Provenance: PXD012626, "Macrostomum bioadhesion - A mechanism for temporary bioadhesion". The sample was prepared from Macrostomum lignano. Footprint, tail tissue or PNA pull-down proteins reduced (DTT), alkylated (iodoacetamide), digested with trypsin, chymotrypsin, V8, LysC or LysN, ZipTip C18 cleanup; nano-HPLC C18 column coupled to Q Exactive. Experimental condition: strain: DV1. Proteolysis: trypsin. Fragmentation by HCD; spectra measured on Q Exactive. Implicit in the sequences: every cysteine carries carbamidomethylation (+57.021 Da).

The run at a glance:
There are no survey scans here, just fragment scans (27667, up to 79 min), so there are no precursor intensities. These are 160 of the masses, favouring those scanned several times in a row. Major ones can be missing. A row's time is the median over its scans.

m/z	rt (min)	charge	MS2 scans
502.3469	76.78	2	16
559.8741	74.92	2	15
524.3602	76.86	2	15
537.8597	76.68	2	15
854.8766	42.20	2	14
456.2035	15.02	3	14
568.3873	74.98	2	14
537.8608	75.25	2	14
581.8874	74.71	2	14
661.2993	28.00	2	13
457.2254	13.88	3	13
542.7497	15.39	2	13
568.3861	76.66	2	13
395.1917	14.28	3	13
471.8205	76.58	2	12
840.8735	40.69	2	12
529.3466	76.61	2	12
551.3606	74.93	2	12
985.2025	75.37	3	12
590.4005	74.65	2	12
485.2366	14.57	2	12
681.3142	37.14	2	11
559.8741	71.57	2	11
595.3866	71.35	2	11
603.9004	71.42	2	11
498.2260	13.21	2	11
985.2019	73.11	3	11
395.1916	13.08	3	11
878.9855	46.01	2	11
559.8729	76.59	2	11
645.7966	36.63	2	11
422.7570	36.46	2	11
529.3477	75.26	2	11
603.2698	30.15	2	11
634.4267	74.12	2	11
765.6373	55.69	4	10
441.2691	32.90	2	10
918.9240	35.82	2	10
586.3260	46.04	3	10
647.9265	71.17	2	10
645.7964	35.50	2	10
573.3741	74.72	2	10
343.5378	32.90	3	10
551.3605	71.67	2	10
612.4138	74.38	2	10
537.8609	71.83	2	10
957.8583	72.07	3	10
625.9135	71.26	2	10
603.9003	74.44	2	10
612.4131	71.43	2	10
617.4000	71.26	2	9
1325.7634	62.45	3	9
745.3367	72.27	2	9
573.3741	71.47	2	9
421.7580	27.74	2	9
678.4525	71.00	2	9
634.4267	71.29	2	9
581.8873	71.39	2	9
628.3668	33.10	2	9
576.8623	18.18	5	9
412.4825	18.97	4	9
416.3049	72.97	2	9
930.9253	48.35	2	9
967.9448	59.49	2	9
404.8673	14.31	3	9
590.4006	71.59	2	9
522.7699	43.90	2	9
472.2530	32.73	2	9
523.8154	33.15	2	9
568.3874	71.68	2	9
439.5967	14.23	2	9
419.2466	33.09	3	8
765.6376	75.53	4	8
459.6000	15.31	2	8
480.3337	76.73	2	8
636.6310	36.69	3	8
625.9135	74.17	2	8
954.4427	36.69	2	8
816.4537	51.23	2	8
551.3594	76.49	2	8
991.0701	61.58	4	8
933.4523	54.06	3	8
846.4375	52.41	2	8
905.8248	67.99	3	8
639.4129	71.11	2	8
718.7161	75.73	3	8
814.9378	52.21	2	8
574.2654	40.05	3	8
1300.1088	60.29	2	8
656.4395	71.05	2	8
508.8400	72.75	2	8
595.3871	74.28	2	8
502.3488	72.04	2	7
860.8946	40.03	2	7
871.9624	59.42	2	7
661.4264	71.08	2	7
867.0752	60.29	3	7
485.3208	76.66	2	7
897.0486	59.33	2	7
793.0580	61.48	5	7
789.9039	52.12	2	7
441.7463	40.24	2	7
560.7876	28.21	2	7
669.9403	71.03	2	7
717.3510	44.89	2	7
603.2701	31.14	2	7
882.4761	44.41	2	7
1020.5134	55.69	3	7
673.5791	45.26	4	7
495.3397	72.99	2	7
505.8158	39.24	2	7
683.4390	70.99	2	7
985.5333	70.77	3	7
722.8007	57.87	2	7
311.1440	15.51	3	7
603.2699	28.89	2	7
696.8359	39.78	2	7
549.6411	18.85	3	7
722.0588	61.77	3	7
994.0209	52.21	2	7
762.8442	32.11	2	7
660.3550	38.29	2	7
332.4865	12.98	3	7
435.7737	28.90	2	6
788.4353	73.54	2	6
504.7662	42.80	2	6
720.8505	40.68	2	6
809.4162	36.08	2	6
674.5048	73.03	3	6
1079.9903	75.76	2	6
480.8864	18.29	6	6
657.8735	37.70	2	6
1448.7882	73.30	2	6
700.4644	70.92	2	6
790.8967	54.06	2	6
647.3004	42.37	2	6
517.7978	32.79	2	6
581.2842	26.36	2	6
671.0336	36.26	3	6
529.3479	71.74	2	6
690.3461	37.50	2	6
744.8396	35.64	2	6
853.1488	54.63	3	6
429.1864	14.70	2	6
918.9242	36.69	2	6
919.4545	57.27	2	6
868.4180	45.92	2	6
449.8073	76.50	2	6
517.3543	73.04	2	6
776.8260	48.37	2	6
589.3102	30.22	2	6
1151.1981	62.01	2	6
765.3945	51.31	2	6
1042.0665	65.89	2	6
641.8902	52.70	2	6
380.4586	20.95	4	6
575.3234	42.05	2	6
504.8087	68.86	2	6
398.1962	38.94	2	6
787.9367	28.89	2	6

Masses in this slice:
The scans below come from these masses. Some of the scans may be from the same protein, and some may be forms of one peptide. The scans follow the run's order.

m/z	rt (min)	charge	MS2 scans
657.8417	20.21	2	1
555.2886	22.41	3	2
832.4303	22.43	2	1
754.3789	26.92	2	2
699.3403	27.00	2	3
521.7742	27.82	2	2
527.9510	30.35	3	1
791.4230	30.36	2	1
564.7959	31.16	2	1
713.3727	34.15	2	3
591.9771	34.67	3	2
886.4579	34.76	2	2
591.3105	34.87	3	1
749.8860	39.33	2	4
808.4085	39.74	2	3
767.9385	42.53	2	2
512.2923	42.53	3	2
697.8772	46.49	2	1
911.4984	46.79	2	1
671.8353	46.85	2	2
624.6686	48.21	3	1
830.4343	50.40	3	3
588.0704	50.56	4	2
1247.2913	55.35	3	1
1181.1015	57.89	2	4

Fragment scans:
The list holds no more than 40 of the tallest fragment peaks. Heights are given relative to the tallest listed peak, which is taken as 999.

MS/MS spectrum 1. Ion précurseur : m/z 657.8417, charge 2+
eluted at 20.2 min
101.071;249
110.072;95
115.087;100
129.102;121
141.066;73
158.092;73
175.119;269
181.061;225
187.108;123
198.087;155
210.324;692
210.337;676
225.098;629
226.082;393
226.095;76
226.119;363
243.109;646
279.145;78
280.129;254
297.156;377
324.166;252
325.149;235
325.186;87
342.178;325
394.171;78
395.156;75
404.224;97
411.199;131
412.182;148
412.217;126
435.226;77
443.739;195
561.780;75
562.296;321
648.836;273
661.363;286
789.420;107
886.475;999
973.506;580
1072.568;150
Rank 1: QNVSPQVSAQTR [99%]
From: Triosephosphate isomerase (A0A1I8GTQ0)
Assignments:
a1	101.071
y1-17	158.092
y1	175.119
int VS	187.108
b2-18	225.098
b2-17	226.082
int PQ	226.119
b2	243.109
b3-18	324.166
b3-17	325.149
int PQV	325.186
b3	342.178
y3	404.224
b4-18	411.199
b4-17	412.182
int VSPQ	412.217
y8-17^2	435.226
y8^2	443.739
y5	562.296
p-18^2	648.836
y6	661.363
y7	789.420
y8	886.475
y9	973.506
y10	1072.568

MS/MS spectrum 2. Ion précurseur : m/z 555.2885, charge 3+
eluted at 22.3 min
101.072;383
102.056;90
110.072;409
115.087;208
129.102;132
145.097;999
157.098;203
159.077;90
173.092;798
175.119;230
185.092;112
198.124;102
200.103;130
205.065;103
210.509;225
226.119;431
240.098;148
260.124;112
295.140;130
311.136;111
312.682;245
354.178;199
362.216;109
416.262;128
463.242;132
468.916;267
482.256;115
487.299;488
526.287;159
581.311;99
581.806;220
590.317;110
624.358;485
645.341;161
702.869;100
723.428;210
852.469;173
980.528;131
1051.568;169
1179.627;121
Rank 1: TASPQQAQEVHAQLR [99%]
From: Triosephosphate isomerase (A0A1I8GTQ0)
Assignments:
imm Q	101.072
imm E	102.056
imm H	110.072
a2	145.097
int SP-28	157.098
int AS	159.077
b2	173.092
y1	175.119
int SP	185.092
int PQ-28	198.124
int QA	200.103
int PQ	226.119
b3	260.124
y5^2	312.682
int PQQ	354.178
y6^2	362.216
y3	416.262
y12^3	468.916
y8-17^2	482.256
y4	487.299
y9^2	526.287
y10-18^2	581.311
y10-17^2	581.806
y10^2	590.317
y5	624.358
y11-18^2	645.341
y12^2	702.869
y6	723.428
y7	852.469
y8	980.528
y9	1051.568
y10	1179.627

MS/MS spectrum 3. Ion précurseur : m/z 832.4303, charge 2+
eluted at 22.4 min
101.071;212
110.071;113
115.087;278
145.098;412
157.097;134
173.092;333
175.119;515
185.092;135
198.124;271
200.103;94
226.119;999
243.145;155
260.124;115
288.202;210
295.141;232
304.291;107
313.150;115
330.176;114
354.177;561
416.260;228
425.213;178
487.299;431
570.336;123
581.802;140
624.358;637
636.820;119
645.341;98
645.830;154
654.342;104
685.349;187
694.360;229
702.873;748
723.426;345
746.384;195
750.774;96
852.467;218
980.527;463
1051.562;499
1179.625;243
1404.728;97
Same neutral mass as scan 2, in a different charge state and at about the same time. Shared peaks include scan 2's y4, y5, y6, y7, y8, y9, y10 and y12^2.
Rank 1: TASPQQAQEVHAQLR [99%]
From: Triosephosphate isomerase (A0A1I8GTQ0)
Assignments:
imm Q	101.071
imm H	110.071
a2	145.098
int SP-28	157.097
b2	173.092
y1	175.119
int SP	185.092
int PQ-28	198.124
int QA	200.103
int PQ	226.119
b3	260.124
y2	288.202
int SPQ-18	295.141
int SPQ	313.150
int PQQ	354.177
y3	416.260
int PQQA	425.213
y4	487.299
y10-17^2	581.802
y5	624.358
y11-18^2	645.341
y11-17^2	645.830
y11^2	654.342
y12-17^2	694.360
y12^2	702.873
y6	723.426
y13^2	746.384
y7	852.467
y8	980.527
y9	1051.562
y10	1179.625
y12	1404.728

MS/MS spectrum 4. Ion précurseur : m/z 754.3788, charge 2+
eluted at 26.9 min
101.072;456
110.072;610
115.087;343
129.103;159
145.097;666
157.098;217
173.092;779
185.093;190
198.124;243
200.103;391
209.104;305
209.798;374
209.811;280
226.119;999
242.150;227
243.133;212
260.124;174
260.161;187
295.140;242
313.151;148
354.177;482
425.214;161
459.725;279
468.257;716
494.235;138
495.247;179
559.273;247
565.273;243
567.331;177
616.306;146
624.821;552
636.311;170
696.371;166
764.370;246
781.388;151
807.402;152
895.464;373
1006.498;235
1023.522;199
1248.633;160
Against scan 2, this peptide measures about 156.10 Da lighter. Recurring here: scan 2's b2 and b3. Moved by the same mass: scan 2's y3 to 260.161 (y2 here), y5 to 468.257 (y4 here), y6 to 567.331 (y5 here), y7 to 696.371 (y6 here), y9 to 895.464 (y8 here).
Rank 1: TASPQQAQEVHAQL [99%]
From: Triosephosphate isomerase (A0A1I8GTQ0)
Assignments:
imm Q	101.072
imm H	110.072
a2	145.097
int SP-28	157.098
b2	173.092
int SP	185.093
int PQ-28	198.124
int QA	200.103
int HA	209.104
int PQ	226.119
y2-18	242.150
y2-17	243.133
b3	260.124
y2	260.161
int SPQ-18	295.140
int SPQ	313.151
int PQQ	354.177
int PQQA	425.214
y4	468.257
int QEVH	494.235
y5	567.331
y11-17^2	616.306
y11^2	624.821
y6	696.371
y7-17	807.402
y8	895.464
y9-17	1006.498
y9	1023.522
y11	1248.633

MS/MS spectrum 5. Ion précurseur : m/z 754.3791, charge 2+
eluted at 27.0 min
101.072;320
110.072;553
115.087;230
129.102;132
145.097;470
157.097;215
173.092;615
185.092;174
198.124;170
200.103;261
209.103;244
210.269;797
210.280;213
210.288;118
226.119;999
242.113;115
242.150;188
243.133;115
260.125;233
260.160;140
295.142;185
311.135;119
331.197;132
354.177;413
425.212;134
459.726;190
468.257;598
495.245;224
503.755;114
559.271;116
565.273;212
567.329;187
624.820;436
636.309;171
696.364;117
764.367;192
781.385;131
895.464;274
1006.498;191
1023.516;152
Same precursor as scan 4 and at about the same time. The peaks in common include scan 4's b3, y2, y4, y5, y6, y8, y9 and y11^2.
Rank 1: TASPQQAQEVHAQL [99%]
From: Triosephosphate isomerase (A0A1I8GTQ0)
Assignments:
imm Q	101.072
imm H	110.072
a2	145.097
int SP-28	157.097
b2	173.092
int SP	185.092
int PQ-28	198.124
int QA	200.103
int HA	209.103
int PQ	226.119
b3-18	242.113
y2-18	242.150
y2-17	243.133
b3	260.125
y2	260.160
y3	331.197
int PQQ	354.177
int PQQA	425.212
y4	468.257
y9-17^2	503.755
y5	567.329
y11^2	624.820
y6	696.364
y8	895.464
y9-17	1006.498
y9	1023.516

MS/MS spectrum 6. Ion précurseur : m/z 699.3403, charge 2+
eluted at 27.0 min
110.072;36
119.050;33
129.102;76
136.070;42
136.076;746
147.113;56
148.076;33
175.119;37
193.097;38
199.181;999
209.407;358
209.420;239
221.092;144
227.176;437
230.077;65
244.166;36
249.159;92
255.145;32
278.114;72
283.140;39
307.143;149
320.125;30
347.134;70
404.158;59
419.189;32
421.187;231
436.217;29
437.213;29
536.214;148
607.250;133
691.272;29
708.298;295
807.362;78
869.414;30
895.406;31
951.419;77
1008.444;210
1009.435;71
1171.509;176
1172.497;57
Rank 1: ILYGGSVTADNCK [99%]
From: Triosephosphate isomerase (A0A1I8GTQ0)
Assignments:
y1-18	129.102
imm Y	136.076
y1	147.113
int YG-28	193.097
a2	199.181
int YG	221.092
b2	227.176
int DN	230.077
int YGG	278.114
y2	307.143
y3-17	404.158
y3	421.187
y4	536.214
y5	607.250
y6-17	691.272
y6	708.298
y7	807.362
y9	951.419
y10	1008.444
y11	1171.509

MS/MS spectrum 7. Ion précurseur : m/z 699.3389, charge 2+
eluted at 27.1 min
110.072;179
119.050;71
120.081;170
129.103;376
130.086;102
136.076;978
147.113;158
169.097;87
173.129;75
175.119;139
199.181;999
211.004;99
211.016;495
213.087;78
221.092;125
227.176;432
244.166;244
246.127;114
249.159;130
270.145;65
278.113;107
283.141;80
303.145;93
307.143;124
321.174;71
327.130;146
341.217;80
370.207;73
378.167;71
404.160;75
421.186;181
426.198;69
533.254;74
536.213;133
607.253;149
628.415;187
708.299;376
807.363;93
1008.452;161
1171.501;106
Same precursor as scan 6 and at about the same time. The peaks in common include that scan's y2, y3, y4, y5, y6, y7, y10 and y11.
Rank 1: ILYGGSVTADNCK [99%]
From: Triosephosphate isomerase (A0A1I8GTQ0)
Assignments:
y1-18	129.103
y1-17	130.086
imm Y	136.076
y1	147.113
a2	199.181
int YG	221.092
b2	227.176
int YGG	278.113
y2	307.143
y3-17	404.160
y3	421.186
y4	536.213
y5	607.253
y6	708.299
y7	807.363
y10	1008.452
y11	1171.501

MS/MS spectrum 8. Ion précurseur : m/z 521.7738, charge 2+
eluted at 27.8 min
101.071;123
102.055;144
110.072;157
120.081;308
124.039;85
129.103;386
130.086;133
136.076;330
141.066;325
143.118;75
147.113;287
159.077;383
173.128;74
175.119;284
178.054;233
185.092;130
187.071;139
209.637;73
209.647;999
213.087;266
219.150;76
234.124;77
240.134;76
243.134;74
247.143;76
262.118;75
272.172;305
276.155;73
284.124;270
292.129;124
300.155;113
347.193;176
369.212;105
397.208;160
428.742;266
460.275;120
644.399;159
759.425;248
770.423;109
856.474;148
Rank 1: GEPDALIAEK [99%]
From: Triosephosphate isomerase (A0A1I8GTQ0)
Assignments:
imm E	102.055
y1-18	129.103
y1-17	130.086
y1	147.113
a2	159.077
b2	187.071
y2	276.155
b3	284.124
int DAL	300.155
y3	347.193
int PDAL	397.208
y8^2	428.742
y4	460.275
y6	644.399
y7	759.425
y8	856.474

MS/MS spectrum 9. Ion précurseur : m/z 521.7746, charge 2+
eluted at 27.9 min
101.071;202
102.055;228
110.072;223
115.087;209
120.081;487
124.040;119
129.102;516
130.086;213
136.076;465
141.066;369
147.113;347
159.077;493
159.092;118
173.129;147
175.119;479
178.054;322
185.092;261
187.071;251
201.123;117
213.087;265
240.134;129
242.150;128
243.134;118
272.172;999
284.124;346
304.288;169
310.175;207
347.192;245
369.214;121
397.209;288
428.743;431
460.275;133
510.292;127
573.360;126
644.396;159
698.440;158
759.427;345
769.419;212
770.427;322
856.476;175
Same precursor as scan 8 and at about the same time. Shared peaks include that scan's b3, y1, y3, y4, y6, y7, y8 and y8^2.
Rank 1: GEPDALIAEK [99%]
From: Triosephosphate isomerase (A0A1I8GTQ0)
Assignments:
imm E	102.055
y1-18	129.102
y1-17	130.086
y1	147.113
a2	159.077
b2	187.071
b3	284.124
y3	347.192
int PDAL	397.209
y8^2	428.743
y4	460.275
int PDALI	510.292
y5	573.360
y6	644.396
y7	759.427
y8	856.476

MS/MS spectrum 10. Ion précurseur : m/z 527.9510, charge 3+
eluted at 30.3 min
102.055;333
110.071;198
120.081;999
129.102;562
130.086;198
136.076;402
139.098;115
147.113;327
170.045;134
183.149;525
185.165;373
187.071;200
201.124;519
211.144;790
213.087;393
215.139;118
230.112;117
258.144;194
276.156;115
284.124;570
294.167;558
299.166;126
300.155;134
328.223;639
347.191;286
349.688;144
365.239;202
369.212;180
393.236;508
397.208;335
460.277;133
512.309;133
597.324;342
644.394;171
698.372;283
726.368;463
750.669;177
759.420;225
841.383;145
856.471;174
Compared with scan 9, the neutral mass is about 539.30 Da heavier. Shared peaks include scan 9's y1, y3, y4, y6, y7 and y8. Moved by the same mass: scan 9's b2 to 726.368 (b6 here).
Rank 1: RHVFGEPDALIAEK [99%]
From: Triosephosphate isomerase (A0A1I8GTQ0)
Assignments:
imm E	102.055
imm H	110.071
imm F	120.081
y1-18	129.102
y1-17	130.086
y1	147.113
int GE	187.071
int PD	213.087
y2-18	258.144
y2	276.156
int GEP	284.124
b2	294.167
b5^2	299.166
int DAL	300.155
y3	347.191
a3	365.239
b3	393.236
y11^3	397.208
y4	460.277
b5	597.324
y6	644.394
a6	698.372
b6	726.368
y7	759.420
y8	856.471

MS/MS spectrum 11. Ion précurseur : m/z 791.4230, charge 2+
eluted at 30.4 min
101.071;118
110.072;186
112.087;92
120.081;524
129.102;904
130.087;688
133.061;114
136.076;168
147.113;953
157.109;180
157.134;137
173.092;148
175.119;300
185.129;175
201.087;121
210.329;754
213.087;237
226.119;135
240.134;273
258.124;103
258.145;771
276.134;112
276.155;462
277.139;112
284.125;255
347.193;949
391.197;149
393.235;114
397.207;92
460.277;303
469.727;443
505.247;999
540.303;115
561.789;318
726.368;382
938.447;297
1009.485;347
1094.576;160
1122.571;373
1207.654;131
Same neutral mass as scan 10, at another charge and at about the same time. Shared peaks include that scan's b3, b6, y1, y2, y3 and y4.
Rank 1: RHVFGEPDALIAEK [99%]
From: Triosephosphate isomerase (A0A1I8GTQ0)
Assignments:
imm H	110.072
imm R-17	112.087
imm F	120.081
y1-18	129.102
y1-17	130.087
y1	147.113
int AL-28	157.134
int AE-28	173.092
int AL	185.129
int AE	201.087
int PD	213.087
y2-18	258.145
y2	276.155
b2-17	277.139
int GEP	284.125
y3	347.193
b3	393.235
int PDAL	397.207
y4	460.277
b8^2	469.727
b9^2	505.247
b4	540.303
b10^2	561.789
b6	726.368
b8	938.447
b9	1009.485
a10	1094.576
b10	1122.571

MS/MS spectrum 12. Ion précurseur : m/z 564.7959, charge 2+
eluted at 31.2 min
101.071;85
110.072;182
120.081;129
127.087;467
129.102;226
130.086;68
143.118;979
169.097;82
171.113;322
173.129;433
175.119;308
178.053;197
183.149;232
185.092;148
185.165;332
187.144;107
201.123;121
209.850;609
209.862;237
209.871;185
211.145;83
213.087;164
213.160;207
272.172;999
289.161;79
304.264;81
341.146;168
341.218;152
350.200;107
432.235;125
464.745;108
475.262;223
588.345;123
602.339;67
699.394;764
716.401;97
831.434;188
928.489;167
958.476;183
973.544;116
Rank 1: AVGSDPAVWAR [98%]
From: Triosephosphate isomerase (A0A1I8GTQ0)
Assignments:
a2	143.118
b2	171.113
y1	175.119
y6^2	350.200
y3	432.235
y5	602.339
y6	699.394
y9	958.476

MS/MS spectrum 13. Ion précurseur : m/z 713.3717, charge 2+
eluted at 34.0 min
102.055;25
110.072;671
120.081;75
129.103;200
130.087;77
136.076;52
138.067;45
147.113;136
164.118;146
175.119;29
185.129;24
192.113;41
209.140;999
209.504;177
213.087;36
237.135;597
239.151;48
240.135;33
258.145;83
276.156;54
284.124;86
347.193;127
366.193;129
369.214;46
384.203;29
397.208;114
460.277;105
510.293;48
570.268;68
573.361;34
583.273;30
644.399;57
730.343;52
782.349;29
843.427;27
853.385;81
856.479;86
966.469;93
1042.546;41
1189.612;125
Against scan 10, this peptide measures about 156.10 Da lighter. The peaks in common include that scan's y1, y2, y3, y4, y6 and y8. Shifted by that mass: that scan's b3 to 237.135 (b2 here), b6 to 570.268 (b5 here).
Rank 1: HVFGEPDALIAEK [99%]
From: Triosephosphate isomerase (A0A1I8GTQ0)
Assignments:
imm E	102.055
imm H	110.072
imm F	120.081
y1-18	129.103
y1-17	130.087
y1	147.113
int AL	185.129
a2	209.140
int PD	213.087
b2	237.135
y2-18	258.145
y2	276.156
int GEP	284.124
y3	347.193
b3-18	366.193
b3	384.203
int PDAL	397.208
y4	460.277
int PDALI	510.293
b5	570.268
y5	573.361
y6	644.399
b7	782.349
b8	853.385
y8	856.479
b9	966.469
y10	1042.546
y11	1189.612

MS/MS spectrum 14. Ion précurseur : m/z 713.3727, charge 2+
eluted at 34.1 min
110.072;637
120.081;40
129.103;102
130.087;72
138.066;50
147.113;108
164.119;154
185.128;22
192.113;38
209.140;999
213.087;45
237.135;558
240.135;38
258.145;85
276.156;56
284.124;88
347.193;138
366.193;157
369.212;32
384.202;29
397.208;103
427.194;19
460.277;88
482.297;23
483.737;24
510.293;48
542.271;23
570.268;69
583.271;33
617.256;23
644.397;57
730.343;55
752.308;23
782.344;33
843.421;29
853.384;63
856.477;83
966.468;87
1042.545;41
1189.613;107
The same precursor as scan 13 and at about the same time. Recurring here: that scan's y1, y2, y3, y4, y6, y8, y10 and y11.
Rank 1: HVFGEPDALIAEK [99%]
From: Triosephosphate isomerase (A0A1I8GTQ0)
Assignments:
imm H	110.072
imm F	120.081
y1-18	129.103
y1-17	130.087
y1	147.113
int AL	185.128
a2	209.140
int PD	213.087
b2	237.135
y2-18	258.145
y2	276.156
int GEP	284.124
y3	347.193
b3-18	366.193
b3	384.202
int PDAL	397.208
b8^2	427.194
y4	460.277
b9^2	483.737
int PDALI	510.293
a5	542.271
b5	570.268
y6	644.397
b7	782.344
b8	853.384
y8	856.477
b9	966.468
y10	1042.545
y11	1189.613

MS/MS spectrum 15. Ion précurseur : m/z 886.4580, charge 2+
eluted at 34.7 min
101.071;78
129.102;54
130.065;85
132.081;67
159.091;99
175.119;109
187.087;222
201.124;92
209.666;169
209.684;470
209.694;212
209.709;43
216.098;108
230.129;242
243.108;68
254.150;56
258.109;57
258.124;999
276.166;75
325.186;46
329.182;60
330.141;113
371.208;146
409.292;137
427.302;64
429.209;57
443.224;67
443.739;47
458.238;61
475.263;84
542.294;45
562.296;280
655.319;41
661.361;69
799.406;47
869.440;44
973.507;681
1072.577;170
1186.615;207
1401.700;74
Compared with scan 1, this peptide measures about 457.23 Da heavier. The peaks in common include scan 1's y1, y5, y6, y8^2, y9 and y10. Shifted by that mass: that scan's b3 to 799.406 (b7 here).
Rank 1: AWLSQNVSPQVSAQTR [99%]
From: Triosephosphate isomerase (A0A1I8GTQ0)
Assignments:
imm Q	101.071
imm W	159.091
y1	175.119
int LS	201.124
int SQ	216.098
a2	230.129
int QN	243.108
b2	258.124
y2	276.166
int PQV	325.186
int LSQ	329.182
int SQN	330.141
b3	371.208
int SQNV	429.209
int LSQN	443.224
y8^2	443.739
b4	458.238
y4	475.263
y5	562.296
y6	661.361
b7	799.406
y8-17	869.440
y9	973.507
y10	1072.577
y11	1186.615
y13	1401.700

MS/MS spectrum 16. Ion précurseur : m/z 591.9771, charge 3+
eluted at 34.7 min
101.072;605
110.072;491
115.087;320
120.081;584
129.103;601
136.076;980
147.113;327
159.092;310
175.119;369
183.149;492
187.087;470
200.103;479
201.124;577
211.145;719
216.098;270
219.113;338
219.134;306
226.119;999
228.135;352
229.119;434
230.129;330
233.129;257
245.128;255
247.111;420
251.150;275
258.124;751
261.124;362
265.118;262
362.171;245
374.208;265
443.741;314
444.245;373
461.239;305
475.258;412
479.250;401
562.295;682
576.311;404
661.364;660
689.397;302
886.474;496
Rank 1: AWLSQNVSPQVSAQTR with an M+2 precursor [90%]
From: Triosephosphate isomerase (A0A1I8GTQ0)
Assignments:
imm Q	101.072
imm W	159.092
y1	175.119
a2	230.129
b2	258.124
y8^2	443.741
y8^2 13C	444.245
y4	475.258
y5	562.295
y6	661.364
y8	886.474

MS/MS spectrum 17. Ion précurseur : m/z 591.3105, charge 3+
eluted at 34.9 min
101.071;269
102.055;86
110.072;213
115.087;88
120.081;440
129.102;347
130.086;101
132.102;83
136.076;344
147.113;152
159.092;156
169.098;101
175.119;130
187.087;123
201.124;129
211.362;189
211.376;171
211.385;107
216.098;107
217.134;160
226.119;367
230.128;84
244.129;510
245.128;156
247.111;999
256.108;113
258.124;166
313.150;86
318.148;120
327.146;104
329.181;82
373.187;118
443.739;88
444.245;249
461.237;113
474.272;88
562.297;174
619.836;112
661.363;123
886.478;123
Same neutral mass as scan 15, at another charge and at about the same time. The peaks in common include that scan's b2, y1, y5, y6 and y8^2.
Rank 1: AWLSQNVSPQVSAQTR [90%]
From: Triosephosphate isomerase (A0A1I8GTQ0)
Assignments:
imm Q	101.071
imm W	159.092
y1	175.119
a2	230.128
b2	258.124
y8^2	443.739
y5	562.297
y6	661.363
y8	886.478

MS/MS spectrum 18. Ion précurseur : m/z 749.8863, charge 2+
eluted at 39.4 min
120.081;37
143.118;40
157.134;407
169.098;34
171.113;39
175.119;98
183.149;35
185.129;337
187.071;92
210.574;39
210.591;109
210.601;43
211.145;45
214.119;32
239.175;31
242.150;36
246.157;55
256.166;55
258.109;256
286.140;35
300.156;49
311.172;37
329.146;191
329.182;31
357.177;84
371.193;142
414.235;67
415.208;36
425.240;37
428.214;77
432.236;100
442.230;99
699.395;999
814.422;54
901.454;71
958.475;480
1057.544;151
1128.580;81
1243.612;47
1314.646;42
Relative to scan 12, the neutral mass is about 370.18 Da heavier. Recurring here: scan 12's y1, y3, y6 and y9.
Rank 1: AIADAVGSDPAVWAR [99%]
From: Triosephosphate isomerase (A0A1I8GTQ0)
Assignments:
int AV-28	143.118
a2	157.134
int PA	169.098
int AV	171.113
y1	175.119
b2	185.129
int AD	187.071
y2	246.157
b3	256.166
int ADA	258.109
int DAV	286.140
int IAD	300.156
int ADAV	357.177
b4	371.193
a5	414.235
y3-17	415.208
y3	432.236
b5	442.230
y6	699.395
y7	814.422
y8	901.454
y9	958.475
y10	1057.544
y11	1128.580
y12	1243.612
y13	1314.646

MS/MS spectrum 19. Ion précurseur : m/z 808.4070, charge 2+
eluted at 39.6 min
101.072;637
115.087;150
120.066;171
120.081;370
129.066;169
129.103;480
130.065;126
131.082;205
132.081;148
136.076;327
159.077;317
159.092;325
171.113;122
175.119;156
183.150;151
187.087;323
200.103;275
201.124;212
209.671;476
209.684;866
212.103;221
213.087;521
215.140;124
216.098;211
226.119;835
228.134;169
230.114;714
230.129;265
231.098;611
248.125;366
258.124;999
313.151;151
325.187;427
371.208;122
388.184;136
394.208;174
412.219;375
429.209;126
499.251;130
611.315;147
Against scan 15, the neutral mass is about 156.10 Da lighter. The peaks in common include scan 15's b2 and b3. Shifted by that mass: that scan's y2 to 120.066 (y1 here).
Rank 1: AWLSQNVSPQVSAQT [70%] / something unlisted [30%]
From: Triosephosphate isomerase (A0A1I8GTQ0), if the peptide is right
Assignments:
imm Q	101.072
y1	120.066
imm W	159.092
y2-18	230.114
a2	230.129
y2-17	231.098
y2	248.125
b2	258.124
int SPQ	313.151
int PQV	325.187
b3	371.208
y4-18	388.184
int VSPQ	412.219
int SQNV	429.209
int PQVSAQ	611.315

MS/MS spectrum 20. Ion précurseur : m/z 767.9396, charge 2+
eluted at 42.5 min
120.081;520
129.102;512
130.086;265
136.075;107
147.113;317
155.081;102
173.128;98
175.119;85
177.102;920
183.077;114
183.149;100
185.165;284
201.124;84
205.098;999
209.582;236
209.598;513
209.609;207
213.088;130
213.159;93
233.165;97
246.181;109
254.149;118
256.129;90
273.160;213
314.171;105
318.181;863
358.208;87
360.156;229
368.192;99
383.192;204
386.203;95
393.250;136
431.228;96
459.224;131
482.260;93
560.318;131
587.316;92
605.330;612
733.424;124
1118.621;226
Rank 1: GFLVGGASLKPDFVK [90%]
From: Triosephosphate isomerase (A0A1I8GTQ0)
Assignments:
imm F	120.081
y1-18	129.102
y1-17	130.086
y1	147.113
int SL-28	173.128
a2	177.102
int LV-28	185.165
int SL	201.124
b2	205.098
int PD	213.088
int LV	213.159
y2	246.181
b3	318.181
int PDF	360.156
y3	393.250
int PDFV	459.224
y5-18	587.316
y5	605.330
y6	733.424
y11	1118.621

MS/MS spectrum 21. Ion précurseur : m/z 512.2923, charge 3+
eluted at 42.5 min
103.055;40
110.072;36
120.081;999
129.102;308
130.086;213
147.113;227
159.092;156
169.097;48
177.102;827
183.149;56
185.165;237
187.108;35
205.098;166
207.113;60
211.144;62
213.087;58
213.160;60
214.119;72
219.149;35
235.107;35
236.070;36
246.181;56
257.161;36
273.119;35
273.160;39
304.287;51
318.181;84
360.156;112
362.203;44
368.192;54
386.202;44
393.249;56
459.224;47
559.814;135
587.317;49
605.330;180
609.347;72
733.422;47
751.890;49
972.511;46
The same neutral mass as scan 20, in a different charge state and at about the same time. The peaks in common include that scan's b2, b3, y1, y2, y3, y5 and y6.
Rank 1: GFLVGGASLKPDFVK [99%]
From: Triosephosphate isomerase (A0A1I8GTQ0)
Assignments:
imm F	120.081
y1-18	129.102
y1-17	130.086
y1	147.113
a2	177.102
int LV-28	185.165
b2	205.098
int PD	213.087
int LV	213.160
int VGG	214.119
y2	246.181
int GGAS	273.119
b3	318.181
int PDF	360.156
y3	393.249
int PDFV	459.224
y11^2	559.814
y5-18	587.317
y5	605.330
y12^2	609.347
y6	733.422

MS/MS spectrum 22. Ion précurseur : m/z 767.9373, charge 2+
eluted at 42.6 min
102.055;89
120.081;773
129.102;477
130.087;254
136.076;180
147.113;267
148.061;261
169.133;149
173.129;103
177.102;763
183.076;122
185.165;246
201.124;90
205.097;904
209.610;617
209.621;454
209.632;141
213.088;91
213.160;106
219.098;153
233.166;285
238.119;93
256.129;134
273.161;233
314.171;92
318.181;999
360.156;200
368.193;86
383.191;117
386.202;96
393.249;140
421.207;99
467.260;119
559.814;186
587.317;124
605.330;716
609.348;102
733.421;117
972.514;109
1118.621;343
Same precursor as scan 20 and at about the same time. The peaks in common include that scan's b2, b3, y1, y3, y5, y6 and y11.
Rank 1: GFLVGGASLKPDFVK [99%]
From: Triosephosphate isomerase (A0A1I8GTQ0)
Assignments:
imm F	120.081
y1-18	129.102
y1-17	130.087
y1	147.113
int SL-28	173.129
a2	177.102
int LV-28	185.165
int SL	201.124
b2	205.097
int PD	213.088
int LV	213.160
b3	318.181
int PDF	360.156
y3	393.249
y11^2	559.814
y5-18	587.317
y5	605.330
y12^2	609.348
y6	733.421
y11	1118.621

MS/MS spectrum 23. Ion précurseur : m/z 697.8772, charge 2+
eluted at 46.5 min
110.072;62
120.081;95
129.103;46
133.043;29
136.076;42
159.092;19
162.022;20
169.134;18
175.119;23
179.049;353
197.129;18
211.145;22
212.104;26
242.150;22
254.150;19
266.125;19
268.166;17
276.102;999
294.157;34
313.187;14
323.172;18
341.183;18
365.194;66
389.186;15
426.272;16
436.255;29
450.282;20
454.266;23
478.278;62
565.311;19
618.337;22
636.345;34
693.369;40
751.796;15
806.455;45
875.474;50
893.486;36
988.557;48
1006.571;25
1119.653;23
Rank 1: VGHALSAGLSLIPC [99%]
From: Triosephosphate isomerase (A0A1I8GTQ0)
Assignments:
imm H	110.072
a2	129.103
imm C(cam)	133.043
y1	179.049
int IP	211.145
int AGL	242.150
int GHA	266.125
y2	276.102
b3	294.157
b4	365.194
y3	389.186
a5	450.282
b5	478.278
b6	565.311
b7-18	618.337
b7	636.345
b8	693.369
b9	806.455
b10-18	875.474
b10	893.486
b11-18	988.557
b11	1006.571
b12	1119.653

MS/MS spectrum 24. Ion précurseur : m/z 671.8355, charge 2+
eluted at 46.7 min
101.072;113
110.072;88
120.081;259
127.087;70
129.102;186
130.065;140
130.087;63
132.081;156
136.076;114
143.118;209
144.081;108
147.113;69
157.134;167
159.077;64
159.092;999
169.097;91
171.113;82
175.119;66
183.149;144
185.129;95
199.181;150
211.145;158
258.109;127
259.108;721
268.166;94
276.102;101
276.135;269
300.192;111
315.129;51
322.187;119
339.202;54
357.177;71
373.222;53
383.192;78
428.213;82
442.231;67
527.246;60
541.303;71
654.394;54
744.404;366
Against scan 18, this peptide measures about 156.10 Da lighter. Shared peaks include that scan's b2 and b5. Moved by the same mass: scan 18's y3 to 276.135 (y2 here).
Rank 1: AIADAVGSDPAVWA [70%] / something unlisted [30%]
From: Triosephosphate isomerase (A0A1I8GTQ0), if the peptide is right
Assignments:
a2	157.134
imm W	159.092
b2	185.129
int ADA	258.109
int PAV	268.166
y2	276.135
int ADAV	357.177
int DPAV	383.192
b5	442.231
b6	541.303

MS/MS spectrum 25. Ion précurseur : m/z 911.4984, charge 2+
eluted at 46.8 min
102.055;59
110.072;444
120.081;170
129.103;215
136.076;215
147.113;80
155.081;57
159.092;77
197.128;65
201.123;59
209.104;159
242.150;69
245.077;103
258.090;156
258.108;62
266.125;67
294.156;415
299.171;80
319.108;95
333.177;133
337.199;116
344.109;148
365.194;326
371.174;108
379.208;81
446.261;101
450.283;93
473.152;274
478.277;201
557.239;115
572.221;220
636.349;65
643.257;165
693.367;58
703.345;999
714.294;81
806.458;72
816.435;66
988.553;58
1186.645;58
Relative to scan 23, the neutral mass is about 427.24 Da heavier. Recurring here: scan 23's b3, b4, b5, b7, b8 and b9. Shifted by that mass: that scan's y2 to 703.345 (y6 here), y3 to 816.435 (y7 here).
Rank 1: VGHALSAGLSLIPCIGEK [99%]
From: Triosephosphate isomerase (A0A1I8GTQ0)
Assignments:
imm E	102.055
imm H	110.072
a2	129.103
y1	147.113
int LS	201.123
int HA	209.104
int AGL	242.150
int PC	258.090
int GHA	266.125
b3	294.156
y3	333.177
a4	337.199
b4	365.194
int IPC	371.174
int GHAL	379.208
y4	446.261
a5	450.283
b5	478.277
int PCIGE	557.239
b7	636.349
b8	693.367
y6	703.345
b9	806.458
y7	816.435
b11-18	988.553
y11	1186.645

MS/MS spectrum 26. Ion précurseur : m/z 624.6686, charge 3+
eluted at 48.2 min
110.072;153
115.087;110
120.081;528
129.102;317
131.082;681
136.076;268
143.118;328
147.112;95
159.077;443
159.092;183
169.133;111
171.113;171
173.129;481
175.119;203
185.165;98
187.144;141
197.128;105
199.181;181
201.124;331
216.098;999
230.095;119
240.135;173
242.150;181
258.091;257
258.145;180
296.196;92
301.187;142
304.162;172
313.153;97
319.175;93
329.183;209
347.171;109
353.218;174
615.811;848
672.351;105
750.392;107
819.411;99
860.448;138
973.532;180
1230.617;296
Rank 1: SAGLSLIPCIGEKLEER [99%]
From: Triosephosphate isomerase (A0A1I8GTQ0)
Assignments:
a2	131.082
int GL-28	143.118
b2	159.077
int GL	171.113
int LS-28	173.129
y1	175.119
int LS	201.124
b3	216.098
int PC-28	230.095
int EK-18	240.135
int AGL	242.150
int PC	258.091
int EK	258.145
a4	301.187
y2	304.162
b4	329.183
y10^2	615.811
y11^2	672.351
y7	860.448
y8	973.532
y10	1230.617

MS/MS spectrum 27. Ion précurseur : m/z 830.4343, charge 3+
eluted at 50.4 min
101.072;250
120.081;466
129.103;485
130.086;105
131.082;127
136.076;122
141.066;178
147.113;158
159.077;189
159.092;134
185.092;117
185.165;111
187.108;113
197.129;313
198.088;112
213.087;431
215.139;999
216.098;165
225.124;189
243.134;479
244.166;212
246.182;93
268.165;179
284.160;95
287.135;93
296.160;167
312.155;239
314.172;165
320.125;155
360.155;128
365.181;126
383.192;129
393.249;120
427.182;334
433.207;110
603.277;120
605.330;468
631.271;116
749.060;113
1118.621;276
Against scan 20, the neutral mass is about 954.42 Da heavier. Shared peaks include that scan's y1, y2, y3, y5 and y11.
Rank 1: ELASQPDVDGFLVGGASLKPDFVK [90%]
From: Triosephosphate isomerase (A0A1I8GTQ0)
Assignments:
imm Q	101.072
imm F	120.081
y1-18	129.103
y1-17	130.086
int AS-28	131.082
int AS-18	141.066
y1	147.113
int AS	159.077
int PD-28	185.092
y3^2	197.129
int SQ-18	198.088
int PD	213.087
a2	215.139
int SQ	216.098
b2-18	225.124
b2	243.134
y2	246.182
int ASQ	287.135
b3-18	296.160
int PDV	312.155
b3	314.172
int DGF	320.125
int PDF	360.155
b4-18	383.192
y3	393.249
int PDVD	427.182
int DGFL	433.207
y5	605.330
int PDVDGF	631.271
y11	1118.621

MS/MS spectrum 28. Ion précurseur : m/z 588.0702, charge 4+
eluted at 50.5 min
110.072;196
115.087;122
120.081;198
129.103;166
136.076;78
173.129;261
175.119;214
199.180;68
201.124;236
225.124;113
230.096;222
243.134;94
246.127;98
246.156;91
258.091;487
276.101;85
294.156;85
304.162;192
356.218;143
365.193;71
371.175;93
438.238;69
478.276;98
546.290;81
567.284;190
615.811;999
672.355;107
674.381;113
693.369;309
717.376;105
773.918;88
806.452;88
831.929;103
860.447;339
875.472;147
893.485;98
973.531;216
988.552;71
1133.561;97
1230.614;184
Against scan 26, the neutral mass is about 477.27 Da heavier. Recurring here: scan 26's y1, y2, y7, y8, y10, y10^2 and y11^2. Moved by the same mass: scan 26's b3 to 693.369 (b8 here), b4 to 806.452 (b9 here).
Rank 1: VGHALSAGLSLIPCIGEKLEER [99%]
From: Triosephosphate isomerase (A0A1I8GTQ0)
Assignments:
imm H	110.072
a2	129.103
int LS-28	173.129
y1	175.119
int LS	201.124
int LE-18	225.124
int PC-28	230.096
int LE	243.134
int PC	258.091
b3	294.156
y2	304.162
b4	365.193
int IPC	371.175
b10-18^2	438.238
b5	478.276
y4	546.290
y9^2	567.284
y10^2	615.811
y11^2	672.355
y5	674.381
b8	693.369
b16^2	773.918
b9	806.452
y7	860.447
b10-18	875.472
b10	893.485
y8	973.531
b11-18	988.552
y9	1133.561
y10	1230.614

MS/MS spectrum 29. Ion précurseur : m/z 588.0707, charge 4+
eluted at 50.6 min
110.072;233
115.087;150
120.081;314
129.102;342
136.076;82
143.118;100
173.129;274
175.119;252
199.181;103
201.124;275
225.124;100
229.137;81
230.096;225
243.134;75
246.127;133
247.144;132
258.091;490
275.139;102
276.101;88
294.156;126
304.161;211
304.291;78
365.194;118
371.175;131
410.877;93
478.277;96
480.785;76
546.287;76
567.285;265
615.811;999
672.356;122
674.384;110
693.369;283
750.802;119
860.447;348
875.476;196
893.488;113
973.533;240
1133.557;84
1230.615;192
Same precursor as scan 28 and at about the same time. Recurring here: scan 28's y5, y7, y8, y9, y9^2, y10, y10^2 and y11^2.
Rank 1: VGHALSAGLSLIPCIGEKLEER [99%]
From: Triosephosphate isomerase (A0A1I8GTQ0)
Assignments:
imm H	110.072
a2	129.102
int LS-28	173.129
y1	175.119
int LS	201.124
int LE-18	225.124
int PC-28	230.096
int LE	243.134
int PC	258.091
b3	294.156
y2	304.161
b4	365.194
int IPC	371.175
y10^3	410.877
b5	478.277
y4	546.287
y9^2	567.285
y10^2	615.811
y11^2	672.356
y5	674.384
b8	693.369
y7	860.447
b10-18	875.476
b10	893.488
y8	973.533
y9	1133.557
y10	1230.615

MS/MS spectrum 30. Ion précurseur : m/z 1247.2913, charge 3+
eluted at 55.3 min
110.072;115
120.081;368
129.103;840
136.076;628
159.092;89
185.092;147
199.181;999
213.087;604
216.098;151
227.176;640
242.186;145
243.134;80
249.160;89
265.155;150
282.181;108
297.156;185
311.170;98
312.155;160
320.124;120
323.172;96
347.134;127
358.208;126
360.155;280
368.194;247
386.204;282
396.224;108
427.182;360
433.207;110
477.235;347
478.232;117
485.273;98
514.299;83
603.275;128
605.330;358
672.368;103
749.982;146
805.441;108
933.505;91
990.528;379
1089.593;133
Rank 1: ILYGGSVTADNCKELASQPDVDGFLVGGASLKPDFV [60%] / something unlisted [40%]
From: Triosephosphate isomerase (A0A1I8GTQ0), if the peptide is right
Assignments:
imm F	120.081
imm Y	136.076
int PD-28	185.092
a2	199.181
int PD	213.087
int SQ	216.098
b2	227.176
int LK	242.186
int EL	243.134
y2	265.155
int PDV	312.155
int DGF	320.124
int PDF	360.155
int PDVD	427.182
int DGFL	433.207
y4	477.235
y5	605.330
b7-18	672.368
y7	805.441
y9	933.505
y10	990.528
y11	1089.593

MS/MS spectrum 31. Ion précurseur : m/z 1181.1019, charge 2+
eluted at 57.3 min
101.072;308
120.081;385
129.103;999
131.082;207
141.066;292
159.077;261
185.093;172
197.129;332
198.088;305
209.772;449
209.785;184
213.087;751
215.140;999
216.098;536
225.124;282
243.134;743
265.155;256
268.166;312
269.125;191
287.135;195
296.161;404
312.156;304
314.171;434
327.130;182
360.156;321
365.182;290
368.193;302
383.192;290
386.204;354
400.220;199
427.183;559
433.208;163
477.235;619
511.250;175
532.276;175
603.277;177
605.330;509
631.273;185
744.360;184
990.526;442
Against scan 27, the neutral mass is about 128.09 Da lighter. Shared peaks include scan 27's b2 and b3. Shifted by that mass: scan 27's y3 to 265.155 (y2 here), y5 to 477.235 (y4 here), y11 to 990.526 (y10 here).
Rank 1: ELASQPDVDGFLVGGASLKPDFV [90%]
From: Triosephosphate isomerase (A0A1I8GTQ0)
Assignments:
imm Q	101.072
imm F	120.081
int GAS-18	198.088
a2	215.140
int GAS	216.098
b2-18	225.124
b2	243.134
y2	265.155
int ASQ-18	269.125
int ASQ	287.135
b3-18	296.161
int PDV	312.156
b3	314.171
int PDF	360.156
b4-18	383.192
int LASQ	400.220
int PDVD	427.183
int DGFL	433.208
y4	477.235
b5-18	511.250
y5	605.330
int PDVDGF	631.273
y10	990.526

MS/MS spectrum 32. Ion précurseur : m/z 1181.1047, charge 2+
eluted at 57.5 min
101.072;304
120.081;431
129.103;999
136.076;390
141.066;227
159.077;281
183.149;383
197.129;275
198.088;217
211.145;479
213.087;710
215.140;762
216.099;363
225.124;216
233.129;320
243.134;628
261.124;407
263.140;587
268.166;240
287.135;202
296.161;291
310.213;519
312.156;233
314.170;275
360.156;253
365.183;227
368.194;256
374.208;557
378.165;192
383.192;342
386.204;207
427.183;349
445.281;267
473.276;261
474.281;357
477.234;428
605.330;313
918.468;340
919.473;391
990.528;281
Same precursor as scan 31 and at about the same time. The peaks in common include scan 31's b2, b3, y4, y5 and y10.
Rank 1: ELASQPDVDGFLVGGASLKPDFV [60%] / something unlisted [40%]
From: Triosephosphate isomerase (A0A1I8GTQ0), if the peptide is right
Assignments:
imm Q	101.072
imm F	120.081
int GAS-18	198.088
a2	215.140
int GAS	216.099
b2-18	225.124
b2	243.134
int ASQ	287.135
b3-18	296.161
int PDV	312.156
b3	314.170
int PDF	360.156
b4-18	383.192
int PDVD	427.183
y4	477.234
y5	605.330
y10	990.528

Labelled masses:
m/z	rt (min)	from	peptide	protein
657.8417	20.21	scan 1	QNVSPQVSAQTR	Triosephosphate isomerase (A0A1I8GTQ0)
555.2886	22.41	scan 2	TASPQQAQEVHAQLR	Triosephosphate isomerase (A0A1I8GTQ0)
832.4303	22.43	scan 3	TASPQQAQEVHAQLR	Triosephosphate isomerase (A0A1I8GTQ0)
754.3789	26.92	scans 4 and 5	TASPQQAQEVHAQL	Triosephosphate isomerase (A0A1I8GTQ0)
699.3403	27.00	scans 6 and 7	ILYGGSVTADNCK	Triosephosphate isomerase (A0A1I8GTQ0)
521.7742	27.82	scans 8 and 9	GEPDALIAEK	Triosephosphate isomerase (A0A1I8GTQ0)
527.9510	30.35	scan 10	RHVFGEPDALIAEK	Triosephosphate isomerase (A0A1I8GTQ0)
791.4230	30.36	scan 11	RHVFGEPDALIAEK	Triosephosphate isomerase (A0A1I8GTQ0)
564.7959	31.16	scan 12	AVGSDPAVWAR	Triosephosphate isomerase (A0A1I8GTQ0)
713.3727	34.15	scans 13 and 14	HVFGEPDALIAEK	Triosephosphate isomerase (A0A1I8GTQ0)
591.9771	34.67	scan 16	AWLSQNVSPQVSAQTR with an M+2 precursor	Triosephosphate isomerase (A0A1I8GTQ0)
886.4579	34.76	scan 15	AWLSQNVSPQVSAQTR	Triosephosphate isomerase (A0A1I8GTQ0)
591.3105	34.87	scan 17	AWLSQNVSPQVSAQTR	Triosephosphate isomerase (A0A1I8GTQ0)
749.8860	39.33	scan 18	AIADAVGSDPAVWAR	Triosephosphate isomerase (A0A1I8GTQ0)
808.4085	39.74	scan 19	AWLSQNVSPQVSAQT (uncertain)	Triosephosphate isomerase (A0A1I8GTQ0), if the peptide is right
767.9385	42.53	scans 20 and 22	GFLVGGASLKPDFVK	Triosephosphate isomerase (A0A1I8GTQ0)
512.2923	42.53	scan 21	GFLVGGASLKPDFVK	Triosephosphate isomerase (A0A1I8GTQ0)
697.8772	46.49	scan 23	VGHALSAGLSLIPC	Triosephosphate isomerase (A0A1I8GTQ0)
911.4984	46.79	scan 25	VGHALSAGLSLIPCIGEK	Triosephosphate isomerase (A0A1I8GTQ0)
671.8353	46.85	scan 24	AIADAVGSDPAVWA (uncertain)	Triosephosphate isomerase (A0A1I8GTQ0), if the peptide is right
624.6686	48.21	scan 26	SAGLSLIPCIGEKLEER	Triosephosphate isomerase (A0A1I8GTQ0)
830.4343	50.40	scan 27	ELASQPDVDGFLVGGASLKPDFVK	Triosephosphate isomerase (A0A1I8GTQ0)
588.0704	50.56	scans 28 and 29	VGHALSAGLSLIPCIGEKLEER	Triosephosphate isomerase (A0A1I8GTQ0)
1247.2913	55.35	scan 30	ILYGGSVTADNCKELASQPDVDGFLVGGASLKPDFV (uncertain)	Triosephosphate isomerase (A0A1I8GTQ0), if the peptide is right
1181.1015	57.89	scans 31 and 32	ELASQPDVDGFLVGGASLKPDFV	Triosephosphate isomerase (A0A1I8GTQ0)

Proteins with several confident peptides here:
- Scans 1, 2, 3, 4, 5, 6, 7, 8, 9, 10, 11, 12, 13, 14, 15, 16, 17, 18, 20, 21, 22, 23, 25, 26, 27, 28, 29 and 31: 17 peptides of Triosephosphate isomerase (A0A1I8GTQ0). These scans cover residues 107-142, 157-171 and 187-254 of its 260 residues. Scans 19, 24, 30 and 32 may belong here too.